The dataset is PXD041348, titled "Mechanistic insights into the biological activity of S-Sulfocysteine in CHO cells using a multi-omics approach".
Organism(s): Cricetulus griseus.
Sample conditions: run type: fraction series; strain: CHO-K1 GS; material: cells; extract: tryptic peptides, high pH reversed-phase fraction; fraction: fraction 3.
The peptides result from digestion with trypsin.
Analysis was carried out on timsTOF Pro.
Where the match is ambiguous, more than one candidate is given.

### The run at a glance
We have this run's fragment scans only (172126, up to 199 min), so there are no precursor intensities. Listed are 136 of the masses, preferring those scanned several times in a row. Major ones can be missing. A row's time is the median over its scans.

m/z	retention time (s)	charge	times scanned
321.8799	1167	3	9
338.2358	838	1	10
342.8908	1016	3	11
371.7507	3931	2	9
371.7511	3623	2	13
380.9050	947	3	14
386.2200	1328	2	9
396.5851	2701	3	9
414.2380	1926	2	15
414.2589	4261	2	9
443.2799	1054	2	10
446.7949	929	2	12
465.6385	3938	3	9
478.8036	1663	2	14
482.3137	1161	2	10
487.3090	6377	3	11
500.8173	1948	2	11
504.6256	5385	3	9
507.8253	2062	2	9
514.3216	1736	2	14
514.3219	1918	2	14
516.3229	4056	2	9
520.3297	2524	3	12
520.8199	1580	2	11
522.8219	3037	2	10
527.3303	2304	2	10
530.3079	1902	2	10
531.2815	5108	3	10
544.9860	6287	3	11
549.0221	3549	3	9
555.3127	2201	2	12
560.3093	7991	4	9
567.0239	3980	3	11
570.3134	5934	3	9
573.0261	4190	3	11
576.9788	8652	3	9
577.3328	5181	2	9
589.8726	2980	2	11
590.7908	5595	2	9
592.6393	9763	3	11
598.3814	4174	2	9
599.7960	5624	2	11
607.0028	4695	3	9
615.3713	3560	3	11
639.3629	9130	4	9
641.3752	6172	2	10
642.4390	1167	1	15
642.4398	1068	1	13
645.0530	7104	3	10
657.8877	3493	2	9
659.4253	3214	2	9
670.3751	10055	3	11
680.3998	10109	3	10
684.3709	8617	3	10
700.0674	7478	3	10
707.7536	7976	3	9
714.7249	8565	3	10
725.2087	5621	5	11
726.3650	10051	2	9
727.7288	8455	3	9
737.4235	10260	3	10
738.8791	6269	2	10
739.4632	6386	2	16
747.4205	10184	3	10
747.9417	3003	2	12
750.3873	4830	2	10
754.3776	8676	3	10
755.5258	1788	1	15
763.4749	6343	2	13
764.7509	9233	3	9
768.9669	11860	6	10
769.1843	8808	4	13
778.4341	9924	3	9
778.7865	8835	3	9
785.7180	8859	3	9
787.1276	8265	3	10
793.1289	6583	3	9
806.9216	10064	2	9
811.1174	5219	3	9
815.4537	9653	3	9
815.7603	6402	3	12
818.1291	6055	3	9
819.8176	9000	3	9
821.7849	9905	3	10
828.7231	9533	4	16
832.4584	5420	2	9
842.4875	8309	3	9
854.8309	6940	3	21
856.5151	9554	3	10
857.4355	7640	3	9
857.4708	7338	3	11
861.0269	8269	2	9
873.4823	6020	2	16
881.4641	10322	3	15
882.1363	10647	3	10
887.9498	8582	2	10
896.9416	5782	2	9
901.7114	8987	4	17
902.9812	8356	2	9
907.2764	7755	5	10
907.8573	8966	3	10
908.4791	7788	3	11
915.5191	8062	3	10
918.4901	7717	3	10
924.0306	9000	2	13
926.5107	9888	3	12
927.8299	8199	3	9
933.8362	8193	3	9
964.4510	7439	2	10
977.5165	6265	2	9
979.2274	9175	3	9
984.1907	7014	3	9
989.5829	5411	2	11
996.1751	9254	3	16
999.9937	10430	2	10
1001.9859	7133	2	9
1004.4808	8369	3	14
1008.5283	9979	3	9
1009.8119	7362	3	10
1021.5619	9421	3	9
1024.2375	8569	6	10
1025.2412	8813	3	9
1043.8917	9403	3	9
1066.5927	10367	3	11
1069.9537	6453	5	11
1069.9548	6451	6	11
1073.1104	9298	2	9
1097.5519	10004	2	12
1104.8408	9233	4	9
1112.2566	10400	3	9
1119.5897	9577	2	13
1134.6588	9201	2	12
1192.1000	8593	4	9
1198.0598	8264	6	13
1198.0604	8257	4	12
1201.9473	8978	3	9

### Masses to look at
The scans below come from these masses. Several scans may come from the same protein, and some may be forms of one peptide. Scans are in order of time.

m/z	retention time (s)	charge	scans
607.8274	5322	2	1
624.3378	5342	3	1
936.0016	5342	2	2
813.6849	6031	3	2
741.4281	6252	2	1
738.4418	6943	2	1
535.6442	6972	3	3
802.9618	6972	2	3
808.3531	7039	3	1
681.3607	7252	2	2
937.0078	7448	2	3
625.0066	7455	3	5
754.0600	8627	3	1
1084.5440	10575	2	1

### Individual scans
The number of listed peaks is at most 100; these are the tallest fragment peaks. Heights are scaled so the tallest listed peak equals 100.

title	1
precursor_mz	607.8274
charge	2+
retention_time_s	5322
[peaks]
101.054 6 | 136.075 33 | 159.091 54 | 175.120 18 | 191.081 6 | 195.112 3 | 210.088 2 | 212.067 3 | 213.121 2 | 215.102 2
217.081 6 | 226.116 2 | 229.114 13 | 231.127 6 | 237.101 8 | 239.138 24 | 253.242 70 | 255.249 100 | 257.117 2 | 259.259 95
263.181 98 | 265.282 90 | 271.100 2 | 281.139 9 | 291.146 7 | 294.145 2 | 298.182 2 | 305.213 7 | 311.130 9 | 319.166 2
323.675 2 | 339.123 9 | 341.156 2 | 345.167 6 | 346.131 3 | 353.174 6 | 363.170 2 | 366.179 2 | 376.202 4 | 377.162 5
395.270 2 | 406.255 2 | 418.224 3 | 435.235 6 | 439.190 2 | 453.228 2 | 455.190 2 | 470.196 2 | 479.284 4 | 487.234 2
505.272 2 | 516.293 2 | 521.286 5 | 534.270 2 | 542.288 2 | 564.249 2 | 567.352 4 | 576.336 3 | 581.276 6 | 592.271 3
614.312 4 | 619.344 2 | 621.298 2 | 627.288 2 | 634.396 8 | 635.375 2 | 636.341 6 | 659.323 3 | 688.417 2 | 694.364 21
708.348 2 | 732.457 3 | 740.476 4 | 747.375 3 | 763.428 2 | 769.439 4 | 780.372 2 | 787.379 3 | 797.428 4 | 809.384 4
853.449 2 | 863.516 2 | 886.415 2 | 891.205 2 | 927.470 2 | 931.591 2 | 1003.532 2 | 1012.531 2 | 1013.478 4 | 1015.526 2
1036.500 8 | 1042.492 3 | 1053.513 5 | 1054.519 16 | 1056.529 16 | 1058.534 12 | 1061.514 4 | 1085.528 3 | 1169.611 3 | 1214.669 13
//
Assigned peaks: imm Y = 136.075, imm W = 159.091, y1 = 175.120, y4^2 = 291.146, cleaved tag = 305.213, b1 = 406.255, y3 = 418.224, b2 = 521.286, y4-17 = 564.249, y4 = 581.276, y5 = 694.364, a4 = 769.439, b4 = 797.428, y6 = 809.384
Possible identities:
1. [+304.2071]-TDLYWGR, probability 90%
Source protein: Cathepsin B (Ctsb, G3H0L9)

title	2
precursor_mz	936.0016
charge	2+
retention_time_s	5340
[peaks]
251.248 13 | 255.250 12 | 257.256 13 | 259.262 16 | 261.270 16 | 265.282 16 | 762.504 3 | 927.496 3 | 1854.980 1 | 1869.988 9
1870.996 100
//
Assigned peaks: y4 = 762.504, prec-17^2 = 927.496, prec = 1870.996
Possible identities:
1. [+304.2071]-EQWSNC[+57.0215]PTIK[+304.2071], probability 60%
2. anything else, probability 40%
Source protein: Cathepsin B (Ctsb, G3H0L9), if the peptide is right

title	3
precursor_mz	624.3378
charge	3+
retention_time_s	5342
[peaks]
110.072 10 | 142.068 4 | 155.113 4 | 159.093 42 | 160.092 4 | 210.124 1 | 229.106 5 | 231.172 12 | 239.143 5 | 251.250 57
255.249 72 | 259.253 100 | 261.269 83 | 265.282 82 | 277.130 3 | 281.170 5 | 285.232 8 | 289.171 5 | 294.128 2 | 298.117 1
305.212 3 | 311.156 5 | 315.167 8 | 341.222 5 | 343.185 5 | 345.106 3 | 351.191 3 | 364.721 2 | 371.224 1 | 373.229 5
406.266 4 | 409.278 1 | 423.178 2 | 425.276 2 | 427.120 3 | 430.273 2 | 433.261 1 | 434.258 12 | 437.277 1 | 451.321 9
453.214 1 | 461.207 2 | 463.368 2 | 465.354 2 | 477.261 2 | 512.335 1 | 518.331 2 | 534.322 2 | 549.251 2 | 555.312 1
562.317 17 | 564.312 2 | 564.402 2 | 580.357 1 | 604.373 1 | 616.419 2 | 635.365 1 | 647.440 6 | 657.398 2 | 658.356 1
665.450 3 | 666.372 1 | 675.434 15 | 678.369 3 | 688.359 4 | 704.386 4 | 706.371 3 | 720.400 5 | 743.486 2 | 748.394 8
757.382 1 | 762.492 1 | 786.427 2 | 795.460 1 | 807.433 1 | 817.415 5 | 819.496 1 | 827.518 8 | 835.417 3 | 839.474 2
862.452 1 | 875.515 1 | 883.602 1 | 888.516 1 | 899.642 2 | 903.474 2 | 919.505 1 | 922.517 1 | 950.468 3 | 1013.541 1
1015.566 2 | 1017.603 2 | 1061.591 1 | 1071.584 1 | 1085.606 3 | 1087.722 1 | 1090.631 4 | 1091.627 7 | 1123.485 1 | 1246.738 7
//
Assigned peaks: imm W = 159.093, cleaved tag = 305.212, a1 = 406.266, b1 = 434.258, y1 = 451.321, a2 = 534.322, b2 = 562.317, y2 = 564.402, y3-18 = 647.440, y3 = 665.450, a3 = 720.400, b3 = 748.394, y4 = 762.492, a4 = 807.433, b4-18 = 817.415, b4 = 835.417, y5 = 922.517
Possible identities:
1. [+304.2071]-EQWSNC[+57.0215]PTIK[+304.2071], probability 99%
Source protein: Cathepsin B (Ctsb, G3H0L9)

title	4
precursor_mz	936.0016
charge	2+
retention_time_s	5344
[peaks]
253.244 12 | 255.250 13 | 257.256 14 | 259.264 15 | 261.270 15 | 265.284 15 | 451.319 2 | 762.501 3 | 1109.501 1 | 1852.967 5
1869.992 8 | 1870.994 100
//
Assigned peaks: y1 = 451.319, y4 = 762.501, b6 = 1109.501, prec = 1870.994
Possible identities:
1. [+304.2071]-EQWSNC[+57.0215]PTIK[+304.2071], probability 60%
2. anything else, probability 40%
Source protein: Cathepsin B (Ctsb, G3H0L9), if the peptide is right

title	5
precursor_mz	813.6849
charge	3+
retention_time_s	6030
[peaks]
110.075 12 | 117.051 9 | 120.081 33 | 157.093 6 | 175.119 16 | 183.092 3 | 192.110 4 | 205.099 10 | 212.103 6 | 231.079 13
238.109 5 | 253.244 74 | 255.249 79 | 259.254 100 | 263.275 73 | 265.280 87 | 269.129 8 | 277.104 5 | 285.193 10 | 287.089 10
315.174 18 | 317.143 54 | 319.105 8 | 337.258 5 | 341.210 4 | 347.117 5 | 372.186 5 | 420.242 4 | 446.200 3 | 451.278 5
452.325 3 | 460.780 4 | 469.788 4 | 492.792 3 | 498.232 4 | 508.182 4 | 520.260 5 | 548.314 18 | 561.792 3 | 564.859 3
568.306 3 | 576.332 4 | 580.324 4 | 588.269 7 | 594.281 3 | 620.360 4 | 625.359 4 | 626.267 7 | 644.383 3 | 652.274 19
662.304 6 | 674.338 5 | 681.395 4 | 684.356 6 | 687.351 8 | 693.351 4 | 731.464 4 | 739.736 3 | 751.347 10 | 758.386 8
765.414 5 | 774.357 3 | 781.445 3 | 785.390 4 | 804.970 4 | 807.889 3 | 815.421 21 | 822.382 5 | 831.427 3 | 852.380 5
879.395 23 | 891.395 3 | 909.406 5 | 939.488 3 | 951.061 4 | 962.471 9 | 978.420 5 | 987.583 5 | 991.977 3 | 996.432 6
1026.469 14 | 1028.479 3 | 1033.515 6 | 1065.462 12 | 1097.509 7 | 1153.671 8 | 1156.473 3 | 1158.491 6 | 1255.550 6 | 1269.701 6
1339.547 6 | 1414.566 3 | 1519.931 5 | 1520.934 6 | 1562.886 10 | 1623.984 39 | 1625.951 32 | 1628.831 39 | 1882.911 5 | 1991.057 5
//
Assigned peaks: imm F = 120.081, y1 = 175.119, b1 = 420.242, y6 = 652.274, b4-18 = 674.338, y7 = 751.347, y8 = 822.382, b5 = 852.380, y9 = 879.395, b6-18 = 891.395, b6 = 909.406, y10-64 = 962.471, b7-18 = 978.420, b7 = 996.432, y10 = 1026.469, y11 = 1097.509, b8 = 1156.473
Possible identities:
1. [+304.2071]-DQGSC[+57.0215]GSC[+57.0215]WAFGAVGAM[+15.9949]SDR, probability 90%
Source protein: Cathepsin B (Ctsb, G3H0L9)

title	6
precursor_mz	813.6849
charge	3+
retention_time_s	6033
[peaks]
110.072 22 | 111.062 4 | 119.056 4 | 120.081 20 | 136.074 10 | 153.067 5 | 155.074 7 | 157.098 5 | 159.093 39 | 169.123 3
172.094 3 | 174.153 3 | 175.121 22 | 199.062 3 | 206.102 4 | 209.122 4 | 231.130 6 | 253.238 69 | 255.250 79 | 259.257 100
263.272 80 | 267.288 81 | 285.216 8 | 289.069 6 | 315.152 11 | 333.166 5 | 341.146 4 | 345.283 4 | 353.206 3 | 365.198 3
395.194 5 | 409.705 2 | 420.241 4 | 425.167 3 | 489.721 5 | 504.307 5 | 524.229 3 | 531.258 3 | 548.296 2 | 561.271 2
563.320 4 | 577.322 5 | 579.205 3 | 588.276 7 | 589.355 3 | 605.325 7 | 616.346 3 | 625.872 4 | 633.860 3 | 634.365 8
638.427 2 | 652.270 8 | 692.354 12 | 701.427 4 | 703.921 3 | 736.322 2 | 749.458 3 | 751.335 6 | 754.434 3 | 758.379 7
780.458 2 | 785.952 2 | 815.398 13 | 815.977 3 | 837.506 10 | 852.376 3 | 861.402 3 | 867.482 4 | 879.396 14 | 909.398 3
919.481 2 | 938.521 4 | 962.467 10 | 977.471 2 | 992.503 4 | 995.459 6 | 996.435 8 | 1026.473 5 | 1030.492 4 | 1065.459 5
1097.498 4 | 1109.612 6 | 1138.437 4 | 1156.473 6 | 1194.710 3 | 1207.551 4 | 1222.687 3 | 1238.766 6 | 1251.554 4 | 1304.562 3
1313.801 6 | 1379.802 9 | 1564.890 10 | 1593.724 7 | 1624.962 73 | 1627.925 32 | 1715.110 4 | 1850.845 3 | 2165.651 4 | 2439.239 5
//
Same precursor as scan 5 and at about the same time. Recurring here: that scan's b7, b8, y1, y6, y7, y9, y10 and y11.
Assigned peaks: imm F = 120.081, imm W = 159.093, y1 = 175.121, b1 = 420.241, b2 = 548.296, a3 = 577.322, y6-64 = 588.276, b3 = 605.325, y6 = 652.270, b4 = 692.354, y7 = 751.335, y8-64 = 758.379, y9-64 = 815.398, b5 = 852.376, y9-18 = 861.402, y9 = 879.396, b6 = 909.398, y10-64 = 962.467, b7 = 996.435, y10 = 1026.473, y11 = 1097.498, b8-18 = 1138.437, b8 = 1156.473
Possible identities:
1. [+304.2071]-DQGSC[+57.0215]GSC[+57.0215]WAFGAVGAM[+15.9949]SDR, probability 99%
Source protein: Cathepsin B (Ctsb, G3H0L9)

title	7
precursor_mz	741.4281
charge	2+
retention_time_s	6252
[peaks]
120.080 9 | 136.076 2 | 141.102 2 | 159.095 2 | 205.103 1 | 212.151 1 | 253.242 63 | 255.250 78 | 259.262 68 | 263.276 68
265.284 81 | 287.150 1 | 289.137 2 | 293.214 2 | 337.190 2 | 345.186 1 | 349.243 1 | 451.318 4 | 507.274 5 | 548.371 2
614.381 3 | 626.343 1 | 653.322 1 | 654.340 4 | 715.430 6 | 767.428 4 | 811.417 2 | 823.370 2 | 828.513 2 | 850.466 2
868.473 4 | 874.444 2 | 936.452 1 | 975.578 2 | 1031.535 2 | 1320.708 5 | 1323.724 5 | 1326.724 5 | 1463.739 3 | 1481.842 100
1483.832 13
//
Assigned peaks: imm F = 120.080, imm Y = 136.076, y1 = 451.318, b2 = 507.274, y2 = 614.381, a3 = 626.343, b3 = 654.340, y3 = 715.430, b4 = 767.428, y4 = 828.513, b5-18 = 850.466, b5 = 868.473, y5 = 975.578, b6 = 1031.535, prec = 1481.842
Possible identities:
1. [+304.2071]-SDFLTYK[+304.2071], probability 70%
2. anything else, probability 30%
Source protein: Cathepsin B (Ctsb, G3H0L9), if the peptide is right

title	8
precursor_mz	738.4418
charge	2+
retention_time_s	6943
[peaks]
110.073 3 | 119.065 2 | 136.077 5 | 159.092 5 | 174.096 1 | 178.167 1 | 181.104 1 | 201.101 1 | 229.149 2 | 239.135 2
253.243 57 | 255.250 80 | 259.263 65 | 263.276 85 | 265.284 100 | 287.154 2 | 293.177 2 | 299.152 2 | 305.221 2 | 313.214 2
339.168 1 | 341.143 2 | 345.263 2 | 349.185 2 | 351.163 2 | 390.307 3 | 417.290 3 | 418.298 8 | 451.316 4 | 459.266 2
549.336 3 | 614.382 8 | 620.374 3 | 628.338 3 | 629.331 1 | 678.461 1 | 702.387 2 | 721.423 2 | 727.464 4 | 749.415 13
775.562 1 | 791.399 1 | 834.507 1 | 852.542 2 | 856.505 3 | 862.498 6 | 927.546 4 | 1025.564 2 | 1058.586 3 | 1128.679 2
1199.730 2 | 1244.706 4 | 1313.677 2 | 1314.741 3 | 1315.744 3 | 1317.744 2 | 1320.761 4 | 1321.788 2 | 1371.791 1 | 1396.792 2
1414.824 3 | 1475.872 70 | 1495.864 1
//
Assigned peaks: imm Y = 136.077, a1 = 390.307, b1 = 418.298, y1 = 451.316, b2 = 549.336, y2 = 614.382, b3 = 620.374, a4 = 721.423, y3 = 727.464, b4 = 749.415, a5 = 834.507, y4 = 856.505, b5 = 862.498, y5 = 927.546, b6 = 1025.564, y6 = 1058.586, prec = 1475.872
Possible identities:
1. [+304.2071]-IMAEIYK[+304.2071], probability 85%
2. anything else, probability 15%
Source protein: Cathepsin B (Ctsb, G3H0L9)

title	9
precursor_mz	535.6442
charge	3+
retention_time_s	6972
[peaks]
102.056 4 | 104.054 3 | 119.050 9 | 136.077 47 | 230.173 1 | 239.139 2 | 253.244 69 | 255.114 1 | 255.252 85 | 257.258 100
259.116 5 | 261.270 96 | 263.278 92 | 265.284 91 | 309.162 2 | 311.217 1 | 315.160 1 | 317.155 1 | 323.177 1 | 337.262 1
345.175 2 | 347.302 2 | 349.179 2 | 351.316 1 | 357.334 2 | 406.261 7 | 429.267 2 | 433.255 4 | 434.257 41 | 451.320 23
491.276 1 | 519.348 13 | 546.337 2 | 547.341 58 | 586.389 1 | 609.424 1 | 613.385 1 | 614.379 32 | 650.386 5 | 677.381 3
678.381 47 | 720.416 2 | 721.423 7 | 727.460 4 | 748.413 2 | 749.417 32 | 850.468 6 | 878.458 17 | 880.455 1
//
Against scan 8, the neutral mass is about 129.04 Da heavier. Recurring here: scan 8's y1, y2 and y3. Moved by the same mass: scan 8's b1 to 547.341 (b2 here), b2 to 678.381 (b3 here), b3 to 749.417 (b4 here), b4 to 878.458 (b5 here).
Assigned peaks: imm E = 102.056, imm M = 104.054, imm Y = 136.077, a1 = 406.261, b1 = 434.257, y1 = 451.320, a2 = 519.348, b2 = 547.341, y2 = 614.379, a3 = 650.386, b3 = 678.381, a4 = 721.423, y3 = 727.460, b4 = 749.417, a5 = 850.468, b5 = 878.458
Possible identities:
1. [+304.2071]-EIMAEIYK[+304.2071], probability 99%
Source protein: Cathepsin B (Ctsb, G3H0L9)

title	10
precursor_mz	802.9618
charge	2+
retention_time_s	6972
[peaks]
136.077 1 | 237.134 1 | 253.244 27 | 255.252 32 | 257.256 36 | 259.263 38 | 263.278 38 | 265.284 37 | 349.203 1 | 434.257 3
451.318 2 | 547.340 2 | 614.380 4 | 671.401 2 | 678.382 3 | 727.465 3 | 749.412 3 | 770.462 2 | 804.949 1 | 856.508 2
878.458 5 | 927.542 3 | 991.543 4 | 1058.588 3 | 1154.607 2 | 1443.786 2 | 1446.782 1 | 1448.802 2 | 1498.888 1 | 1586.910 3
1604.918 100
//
The same neutral mass as scan 9, in a different charge state and at about the same time. Recurring here: scan 9's b1, b2, b3, b4, b5, y1, y2 and y3.
Assigned peaks: imm Y = 136.077, b1 = 434.257, y1 = 451.318, b2 = 547.340, y2 = 614.380, b3 = 678.382, y3 = 727.465, b4 = 749.412, y4 = 856.508, b5 = 878.458, y5 = 927.542, b6 = 991.543, y6 = 1058.588, b7 = 1154.607, prec = 1604.918
Possible identities:
1. [+304.2071]-EIMAEIYK[+304.2071], probability 90%
Source protein: Cathepsin B (Ctsb, G3H0L9)

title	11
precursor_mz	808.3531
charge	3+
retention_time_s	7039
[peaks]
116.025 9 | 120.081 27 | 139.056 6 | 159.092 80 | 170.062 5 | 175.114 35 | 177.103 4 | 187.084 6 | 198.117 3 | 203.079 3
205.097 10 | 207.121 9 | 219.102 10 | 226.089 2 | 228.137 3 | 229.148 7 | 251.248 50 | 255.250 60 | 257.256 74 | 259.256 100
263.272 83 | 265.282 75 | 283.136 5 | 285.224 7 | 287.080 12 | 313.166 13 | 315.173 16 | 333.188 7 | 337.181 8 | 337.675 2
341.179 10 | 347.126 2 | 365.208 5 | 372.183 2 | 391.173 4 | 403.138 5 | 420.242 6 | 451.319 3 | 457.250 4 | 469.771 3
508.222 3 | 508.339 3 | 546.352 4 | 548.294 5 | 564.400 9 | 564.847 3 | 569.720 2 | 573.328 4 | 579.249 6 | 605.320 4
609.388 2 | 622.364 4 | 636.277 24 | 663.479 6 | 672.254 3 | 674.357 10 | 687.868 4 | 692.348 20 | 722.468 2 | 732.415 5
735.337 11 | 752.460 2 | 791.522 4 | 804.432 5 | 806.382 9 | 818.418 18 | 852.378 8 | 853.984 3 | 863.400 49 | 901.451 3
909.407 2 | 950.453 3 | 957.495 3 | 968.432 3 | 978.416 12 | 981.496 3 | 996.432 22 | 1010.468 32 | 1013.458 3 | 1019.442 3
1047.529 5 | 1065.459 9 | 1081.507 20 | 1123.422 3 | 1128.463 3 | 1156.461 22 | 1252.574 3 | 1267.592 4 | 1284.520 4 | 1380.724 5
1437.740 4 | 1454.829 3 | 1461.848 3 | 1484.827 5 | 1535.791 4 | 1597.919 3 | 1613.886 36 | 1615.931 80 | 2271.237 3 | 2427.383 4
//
Against scan 5, the neutral mass is about 16.00 Da lighter. The peaks in common include that scan's b1, b5, b6, b7 and b8. Moved by the same mass: that scan's y6 to 636.277, y7 to 735.337, y8 to 806.382, y9 to 863.400, y10 to 1010.468.
Assigned peaks: imm F = 120.081, imm W = 159.092, b1 = 420.242, y4 = 508.222, b2 = 548.294, y5 = 579.249, b3 = 605.320, y6 = 636.277, b4 = 692.348, y7 = 735.337, y8 = 806.382, b5 = 852.378, y9 = 863.400, b6 = 909.407, a7 = 968.432, b7-18 = 978.416, b7 = 996.432, y10 = 1010.468, y11 = 1081.507, a8 = 1128.463, b8 = 1156.461, y12 = 1267.592
Possible identities:
1. [+304.2071]-DQGSC[+57.0215]GSC[+57.0215]WAFGAVGAMSDR, probability 99%
Source protein: Cathepsin B (Ctsb, G3H0L9)

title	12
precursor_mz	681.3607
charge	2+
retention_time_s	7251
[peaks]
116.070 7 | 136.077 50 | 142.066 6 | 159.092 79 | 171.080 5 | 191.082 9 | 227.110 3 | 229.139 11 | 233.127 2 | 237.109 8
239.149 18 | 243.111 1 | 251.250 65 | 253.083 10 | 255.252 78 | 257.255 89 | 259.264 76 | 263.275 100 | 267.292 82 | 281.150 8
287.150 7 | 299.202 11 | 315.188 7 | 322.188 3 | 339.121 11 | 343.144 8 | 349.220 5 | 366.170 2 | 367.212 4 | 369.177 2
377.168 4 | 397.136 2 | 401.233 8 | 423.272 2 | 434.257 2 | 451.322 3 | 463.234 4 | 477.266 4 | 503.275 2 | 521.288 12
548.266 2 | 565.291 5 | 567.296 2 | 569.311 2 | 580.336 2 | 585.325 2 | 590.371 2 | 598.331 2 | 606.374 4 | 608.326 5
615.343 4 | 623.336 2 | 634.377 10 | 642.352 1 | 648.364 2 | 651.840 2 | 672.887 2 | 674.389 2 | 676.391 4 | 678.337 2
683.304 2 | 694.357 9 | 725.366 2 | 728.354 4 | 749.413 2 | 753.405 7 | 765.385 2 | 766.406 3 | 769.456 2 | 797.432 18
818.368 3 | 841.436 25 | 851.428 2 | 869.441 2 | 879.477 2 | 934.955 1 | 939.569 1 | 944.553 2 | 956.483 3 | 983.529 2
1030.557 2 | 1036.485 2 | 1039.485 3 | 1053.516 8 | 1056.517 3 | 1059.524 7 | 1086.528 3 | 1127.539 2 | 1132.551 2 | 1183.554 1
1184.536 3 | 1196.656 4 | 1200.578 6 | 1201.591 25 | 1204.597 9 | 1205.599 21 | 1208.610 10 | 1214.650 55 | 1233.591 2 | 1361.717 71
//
Against scan 1, this peptide measures about 147.07 Da heavier. Recurring here: scan 1's b2 and b4. Shifted by that mass: scan 1's y1 to 322.188 (y2 here), y3 to 565.291 (y4 here), y4 to 728.354 (y5 here), y5 to 841.436 (y6 here).
Assigned peaks: imm Y = 136.077, imm W = 159.092, y2 = 322.188, b2-18 = 503.275, b2 = 521.288, y4-17 = 548.266, y4 = 565.291, a3 = 606.374, b3 = 634.377, y5 = 728.354, b4 = 797.432, y6 = 841.436, b5 = 983.529, b7 = 1196.656, prec = 1361.717
Possible identities:
1. [+304.2071]-TDLYWGRF, probability 99%
Source protein: Cathepsin B (Ctsb, G3H0L9)

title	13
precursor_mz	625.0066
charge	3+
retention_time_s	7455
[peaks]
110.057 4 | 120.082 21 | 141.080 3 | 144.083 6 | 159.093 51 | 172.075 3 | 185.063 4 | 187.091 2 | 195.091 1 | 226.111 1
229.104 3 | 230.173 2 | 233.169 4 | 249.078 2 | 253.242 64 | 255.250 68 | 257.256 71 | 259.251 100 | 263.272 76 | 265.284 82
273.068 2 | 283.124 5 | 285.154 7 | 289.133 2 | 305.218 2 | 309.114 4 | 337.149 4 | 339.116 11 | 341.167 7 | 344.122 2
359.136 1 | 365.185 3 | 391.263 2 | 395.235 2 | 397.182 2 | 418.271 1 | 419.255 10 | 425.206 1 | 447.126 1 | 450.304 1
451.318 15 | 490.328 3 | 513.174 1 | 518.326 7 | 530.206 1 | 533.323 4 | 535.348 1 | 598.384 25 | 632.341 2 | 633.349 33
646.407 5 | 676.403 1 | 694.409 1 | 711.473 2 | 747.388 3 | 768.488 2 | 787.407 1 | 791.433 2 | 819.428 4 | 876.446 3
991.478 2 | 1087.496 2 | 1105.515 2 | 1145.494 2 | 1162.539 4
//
Assigned peaks: imm F = 120.082, imm W = 159.093, internal NGL = 285.154, internal DWG = 359.136, a1 = 391.263, b1 = 419.255, y1 = 451.318, a2 = 490.328, b2 = 518.326, y2 = 598.384, b3 = 633.349, y3 = 711.473, y4 = 768.488, a4 = 791.433, b4 = 819.428, b5 = 876.446, b6 = 991.478, b7-18 = 1087.496, b7 = 1105.515, b8 = 1162.539
Possible identities:
1. [+304.2071]-NVDWGDNGLFK[+304.2071], probability 99%
Source protein: Cathepsin B (Ctsb, G3H0L9)

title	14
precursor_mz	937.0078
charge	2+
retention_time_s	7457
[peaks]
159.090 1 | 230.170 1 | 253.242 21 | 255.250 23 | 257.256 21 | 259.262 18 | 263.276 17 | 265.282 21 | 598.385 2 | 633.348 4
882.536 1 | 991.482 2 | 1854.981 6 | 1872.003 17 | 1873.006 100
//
The same neutral mass as scan 13, at another charge and at about the same time. Shared peaks include scan 13's b3, b6 and y2.
Assigned peaks: imm W = 159.090, y2 = 598.385, b3 = 633.348, y5 = 882.536, b6 = 991.482, prec = 1873.006
Possible identities:
1. [+304.2071]-NVDWGDNGLFK[+304.2071], probability 85%
2. anything else, probability 15%
Source protein: Cathepsin B (Ctsb, G3H0L9)

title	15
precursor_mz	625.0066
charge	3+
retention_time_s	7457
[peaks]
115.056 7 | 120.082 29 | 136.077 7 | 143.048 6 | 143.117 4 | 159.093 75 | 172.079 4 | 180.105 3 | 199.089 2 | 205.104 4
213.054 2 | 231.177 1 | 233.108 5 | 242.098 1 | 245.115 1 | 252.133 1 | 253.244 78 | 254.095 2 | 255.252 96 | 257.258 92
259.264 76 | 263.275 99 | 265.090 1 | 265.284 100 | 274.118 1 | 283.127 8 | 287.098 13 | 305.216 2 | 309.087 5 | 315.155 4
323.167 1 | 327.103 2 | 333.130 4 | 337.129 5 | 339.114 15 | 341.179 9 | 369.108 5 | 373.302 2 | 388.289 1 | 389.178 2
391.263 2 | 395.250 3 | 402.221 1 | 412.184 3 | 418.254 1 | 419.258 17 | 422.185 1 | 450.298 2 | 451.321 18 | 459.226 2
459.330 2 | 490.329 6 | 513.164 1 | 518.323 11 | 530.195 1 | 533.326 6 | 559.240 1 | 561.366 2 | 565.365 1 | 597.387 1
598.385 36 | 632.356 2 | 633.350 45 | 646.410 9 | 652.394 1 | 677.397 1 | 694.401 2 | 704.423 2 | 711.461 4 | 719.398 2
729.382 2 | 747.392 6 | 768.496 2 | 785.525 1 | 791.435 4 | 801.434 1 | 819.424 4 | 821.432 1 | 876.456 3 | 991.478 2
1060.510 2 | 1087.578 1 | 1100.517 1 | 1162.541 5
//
The same precursor as scan 13 and at about the same time. Recurring here: scan 13's b4, b5, b6, b8, y1, y2, y3 and y4.
Assigned peaks: imm F = 120.082, imm W = 159.093, internal GDN = 287.098, cleaved tag = 305.216, a1 = 391.263, b1 = 419.258, y1 = 451.321, a2 = 490.329, b2 = 518.323, y2 = 598.385, b3 = 633.350, y3 = 711.461, y4 = 768.496, a4 = 791.435, b4-18 = 801.434, b4 = 819.424, b5 = 876.456, b6 = 991.478, b8 = 1162.541
Possible identities:
1. [+304.2071]-NVDWGDNGLFK[+304.2071], probability 99%
Source protein: Cathepsin B (Ctsb, G3H0L9)

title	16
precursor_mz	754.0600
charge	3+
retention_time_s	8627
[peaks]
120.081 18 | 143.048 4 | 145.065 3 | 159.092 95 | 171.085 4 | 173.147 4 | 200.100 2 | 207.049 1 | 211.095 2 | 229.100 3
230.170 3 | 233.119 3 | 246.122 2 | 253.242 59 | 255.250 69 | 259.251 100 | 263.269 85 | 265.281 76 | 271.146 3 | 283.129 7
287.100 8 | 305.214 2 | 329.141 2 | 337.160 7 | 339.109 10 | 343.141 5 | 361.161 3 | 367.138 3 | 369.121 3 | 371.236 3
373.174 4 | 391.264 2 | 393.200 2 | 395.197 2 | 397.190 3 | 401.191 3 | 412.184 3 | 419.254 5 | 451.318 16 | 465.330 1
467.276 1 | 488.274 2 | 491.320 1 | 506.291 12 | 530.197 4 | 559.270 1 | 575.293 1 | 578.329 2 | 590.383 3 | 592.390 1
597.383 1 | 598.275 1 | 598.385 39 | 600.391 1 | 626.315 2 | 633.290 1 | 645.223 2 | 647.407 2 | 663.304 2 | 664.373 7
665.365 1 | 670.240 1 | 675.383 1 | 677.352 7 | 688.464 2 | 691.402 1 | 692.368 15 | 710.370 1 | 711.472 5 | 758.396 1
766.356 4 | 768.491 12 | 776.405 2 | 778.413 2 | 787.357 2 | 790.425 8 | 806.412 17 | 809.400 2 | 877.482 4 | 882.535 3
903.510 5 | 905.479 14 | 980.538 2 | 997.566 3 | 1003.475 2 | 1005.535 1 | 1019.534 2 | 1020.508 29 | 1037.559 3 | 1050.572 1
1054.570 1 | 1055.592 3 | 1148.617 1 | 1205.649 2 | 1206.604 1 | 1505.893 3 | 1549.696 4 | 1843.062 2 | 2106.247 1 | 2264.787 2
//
Compared with scan 14, the neutral mass is about 387.16 Da heavier. Recurring here: that scan's y2 and y5. Shifted by that mass: scan 14's b3 to 1020.508 (b6 here).
Assigned peaks: imm F = 120.081, imm W = 159.092, internal GDN = 287.100, cleaved tag = 305.214, a1 = 391.264, b1 = 419.254, y1 = 451.318, b2-18 = 488.274, b2 = 506.291, y2 = 598.385, a3 = 664.373, b3 = 692.368, y3 = 711.472, y4 = 768.491, a4 = 778.413, b4 = 806.412, a5 = 877.482, y5 = 882.535, b5 = 905.479, y6-17 = 980.538, y6 = 997.566, b6-17 = 1003.475, b6 = 1020.508, y7-17 = 1037.559, y7 = 1054.570, b7 = 1206.604, b11 = 1549.696
Possible identities:
1. [+304.2071]-NSWNVDWGDNGLFK[+304.2071], probability 99%
Source protein: Cathepsin B (Ctsb, G3H0L9)

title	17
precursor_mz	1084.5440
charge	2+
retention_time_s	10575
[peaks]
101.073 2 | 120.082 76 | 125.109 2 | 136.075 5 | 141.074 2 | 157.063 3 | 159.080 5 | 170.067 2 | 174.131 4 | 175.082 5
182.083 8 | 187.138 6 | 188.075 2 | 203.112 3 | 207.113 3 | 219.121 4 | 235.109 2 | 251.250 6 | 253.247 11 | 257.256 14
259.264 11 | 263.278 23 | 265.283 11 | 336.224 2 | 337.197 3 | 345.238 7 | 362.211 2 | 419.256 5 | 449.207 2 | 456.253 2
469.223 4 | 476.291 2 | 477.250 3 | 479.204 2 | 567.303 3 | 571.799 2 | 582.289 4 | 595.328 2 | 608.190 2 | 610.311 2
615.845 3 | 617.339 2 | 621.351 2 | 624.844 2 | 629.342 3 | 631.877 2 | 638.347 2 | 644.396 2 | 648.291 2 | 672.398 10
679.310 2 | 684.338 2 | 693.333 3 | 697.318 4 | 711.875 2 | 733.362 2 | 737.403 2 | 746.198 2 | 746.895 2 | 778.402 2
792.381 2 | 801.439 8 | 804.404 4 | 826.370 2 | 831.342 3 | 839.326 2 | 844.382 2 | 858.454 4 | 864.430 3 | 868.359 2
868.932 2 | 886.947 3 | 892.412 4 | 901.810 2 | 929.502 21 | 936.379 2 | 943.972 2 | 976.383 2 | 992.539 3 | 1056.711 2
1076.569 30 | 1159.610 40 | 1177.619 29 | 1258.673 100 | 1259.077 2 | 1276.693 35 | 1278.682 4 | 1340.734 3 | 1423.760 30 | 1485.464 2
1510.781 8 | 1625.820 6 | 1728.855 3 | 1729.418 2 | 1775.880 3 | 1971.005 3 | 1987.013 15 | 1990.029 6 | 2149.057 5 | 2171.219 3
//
Assigned peaks: imm F = 120.082, imm Y = 136.075, y1 = 182.083, internal FS-28 = 207.113, internal FS = 235.109, b1 = 419.256, b4 = 672.398, b5 = 801.439, b6 = 858.454, y7 = 892.412, b7 = 929.502, b8 = 1076.569, b9-18 = 1159.610, b9 = 1177.619, b10-18 = 1258.673, b10 = 1276.693, b11 = 1423.760, b12 = 1510.781, b13 = 1625.820, b16 = 1987.013
Possible identities:
1. [+304.2071]-NGPVEGAFTVFSDFLTY, probability 99%
Source protein: Cathepsin B (Ctsb, G3H0L9)

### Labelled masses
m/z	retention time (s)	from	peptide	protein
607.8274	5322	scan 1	[+304.2071]-TDLYWGR	Ctsb
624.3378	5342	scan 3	[+304.2071]-EQWSNC[+57.0215]PTIK[+304.2071]	Ctsb
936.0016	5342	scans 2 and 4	[+304.2071]-EQWSNC[+57.0215]PTIK[+304.2071] (uncertain)	Ctsb, if the peptide is right
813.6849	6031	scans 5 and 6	[+304.2071]-DQGSC[+57.0215]GSC[+57.0215]WAFGAVGAM[+15.9949]SDR	Ctsb
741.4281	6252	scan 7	[+304.2071]-SDFLTYK[+304.2071] (uncertain)	Ctsb, if the peptide is right
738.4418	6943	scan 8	[+304.2071]-IMAEIYK[+304.2071]	Ctsb
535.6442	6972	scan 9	[+304.2071]-EIMAEIYK[+304.2071]	Ctsb
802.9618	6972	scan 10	[+304.2071]-EIMAEIYK[+304.2071]	Ctsb
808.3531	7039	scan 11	[+304.2071]-DQGSC[+57.0215]GSC[+57.0215]WAFGAVGAMSDR	Ctsb
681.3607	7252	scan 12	[+304.2071]-TDLYWGRF	Ctsb
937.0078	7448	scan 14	[+304.2071]-NVDWGDNGLFK[+304.2071]	Ctsb
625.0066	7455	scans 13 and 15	[+304.2071]-NVDWGDNGLFK[+304.2071]	Ctsb
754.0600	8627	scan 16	[+304.2071]-NSWNVDWGDNGLFK[+304.2071]	Ctsb
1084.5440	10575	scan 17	[+304.2071]-NGPVEGAFTVFSDFLTY	Ctsb

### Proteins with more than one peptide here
- Scans 1, 3, 5, 6, 8, 9, 10, 11, 12, 13, 14, 15, 16 and 17: 9 peptides of Cathepsin B (Ctsb, G3H0L9). These scans cover residues 88-97, 101-120, 238-262, 298-311 and 332-339 of its 339 residues. Scans 2, 4 and 7 may belong here too.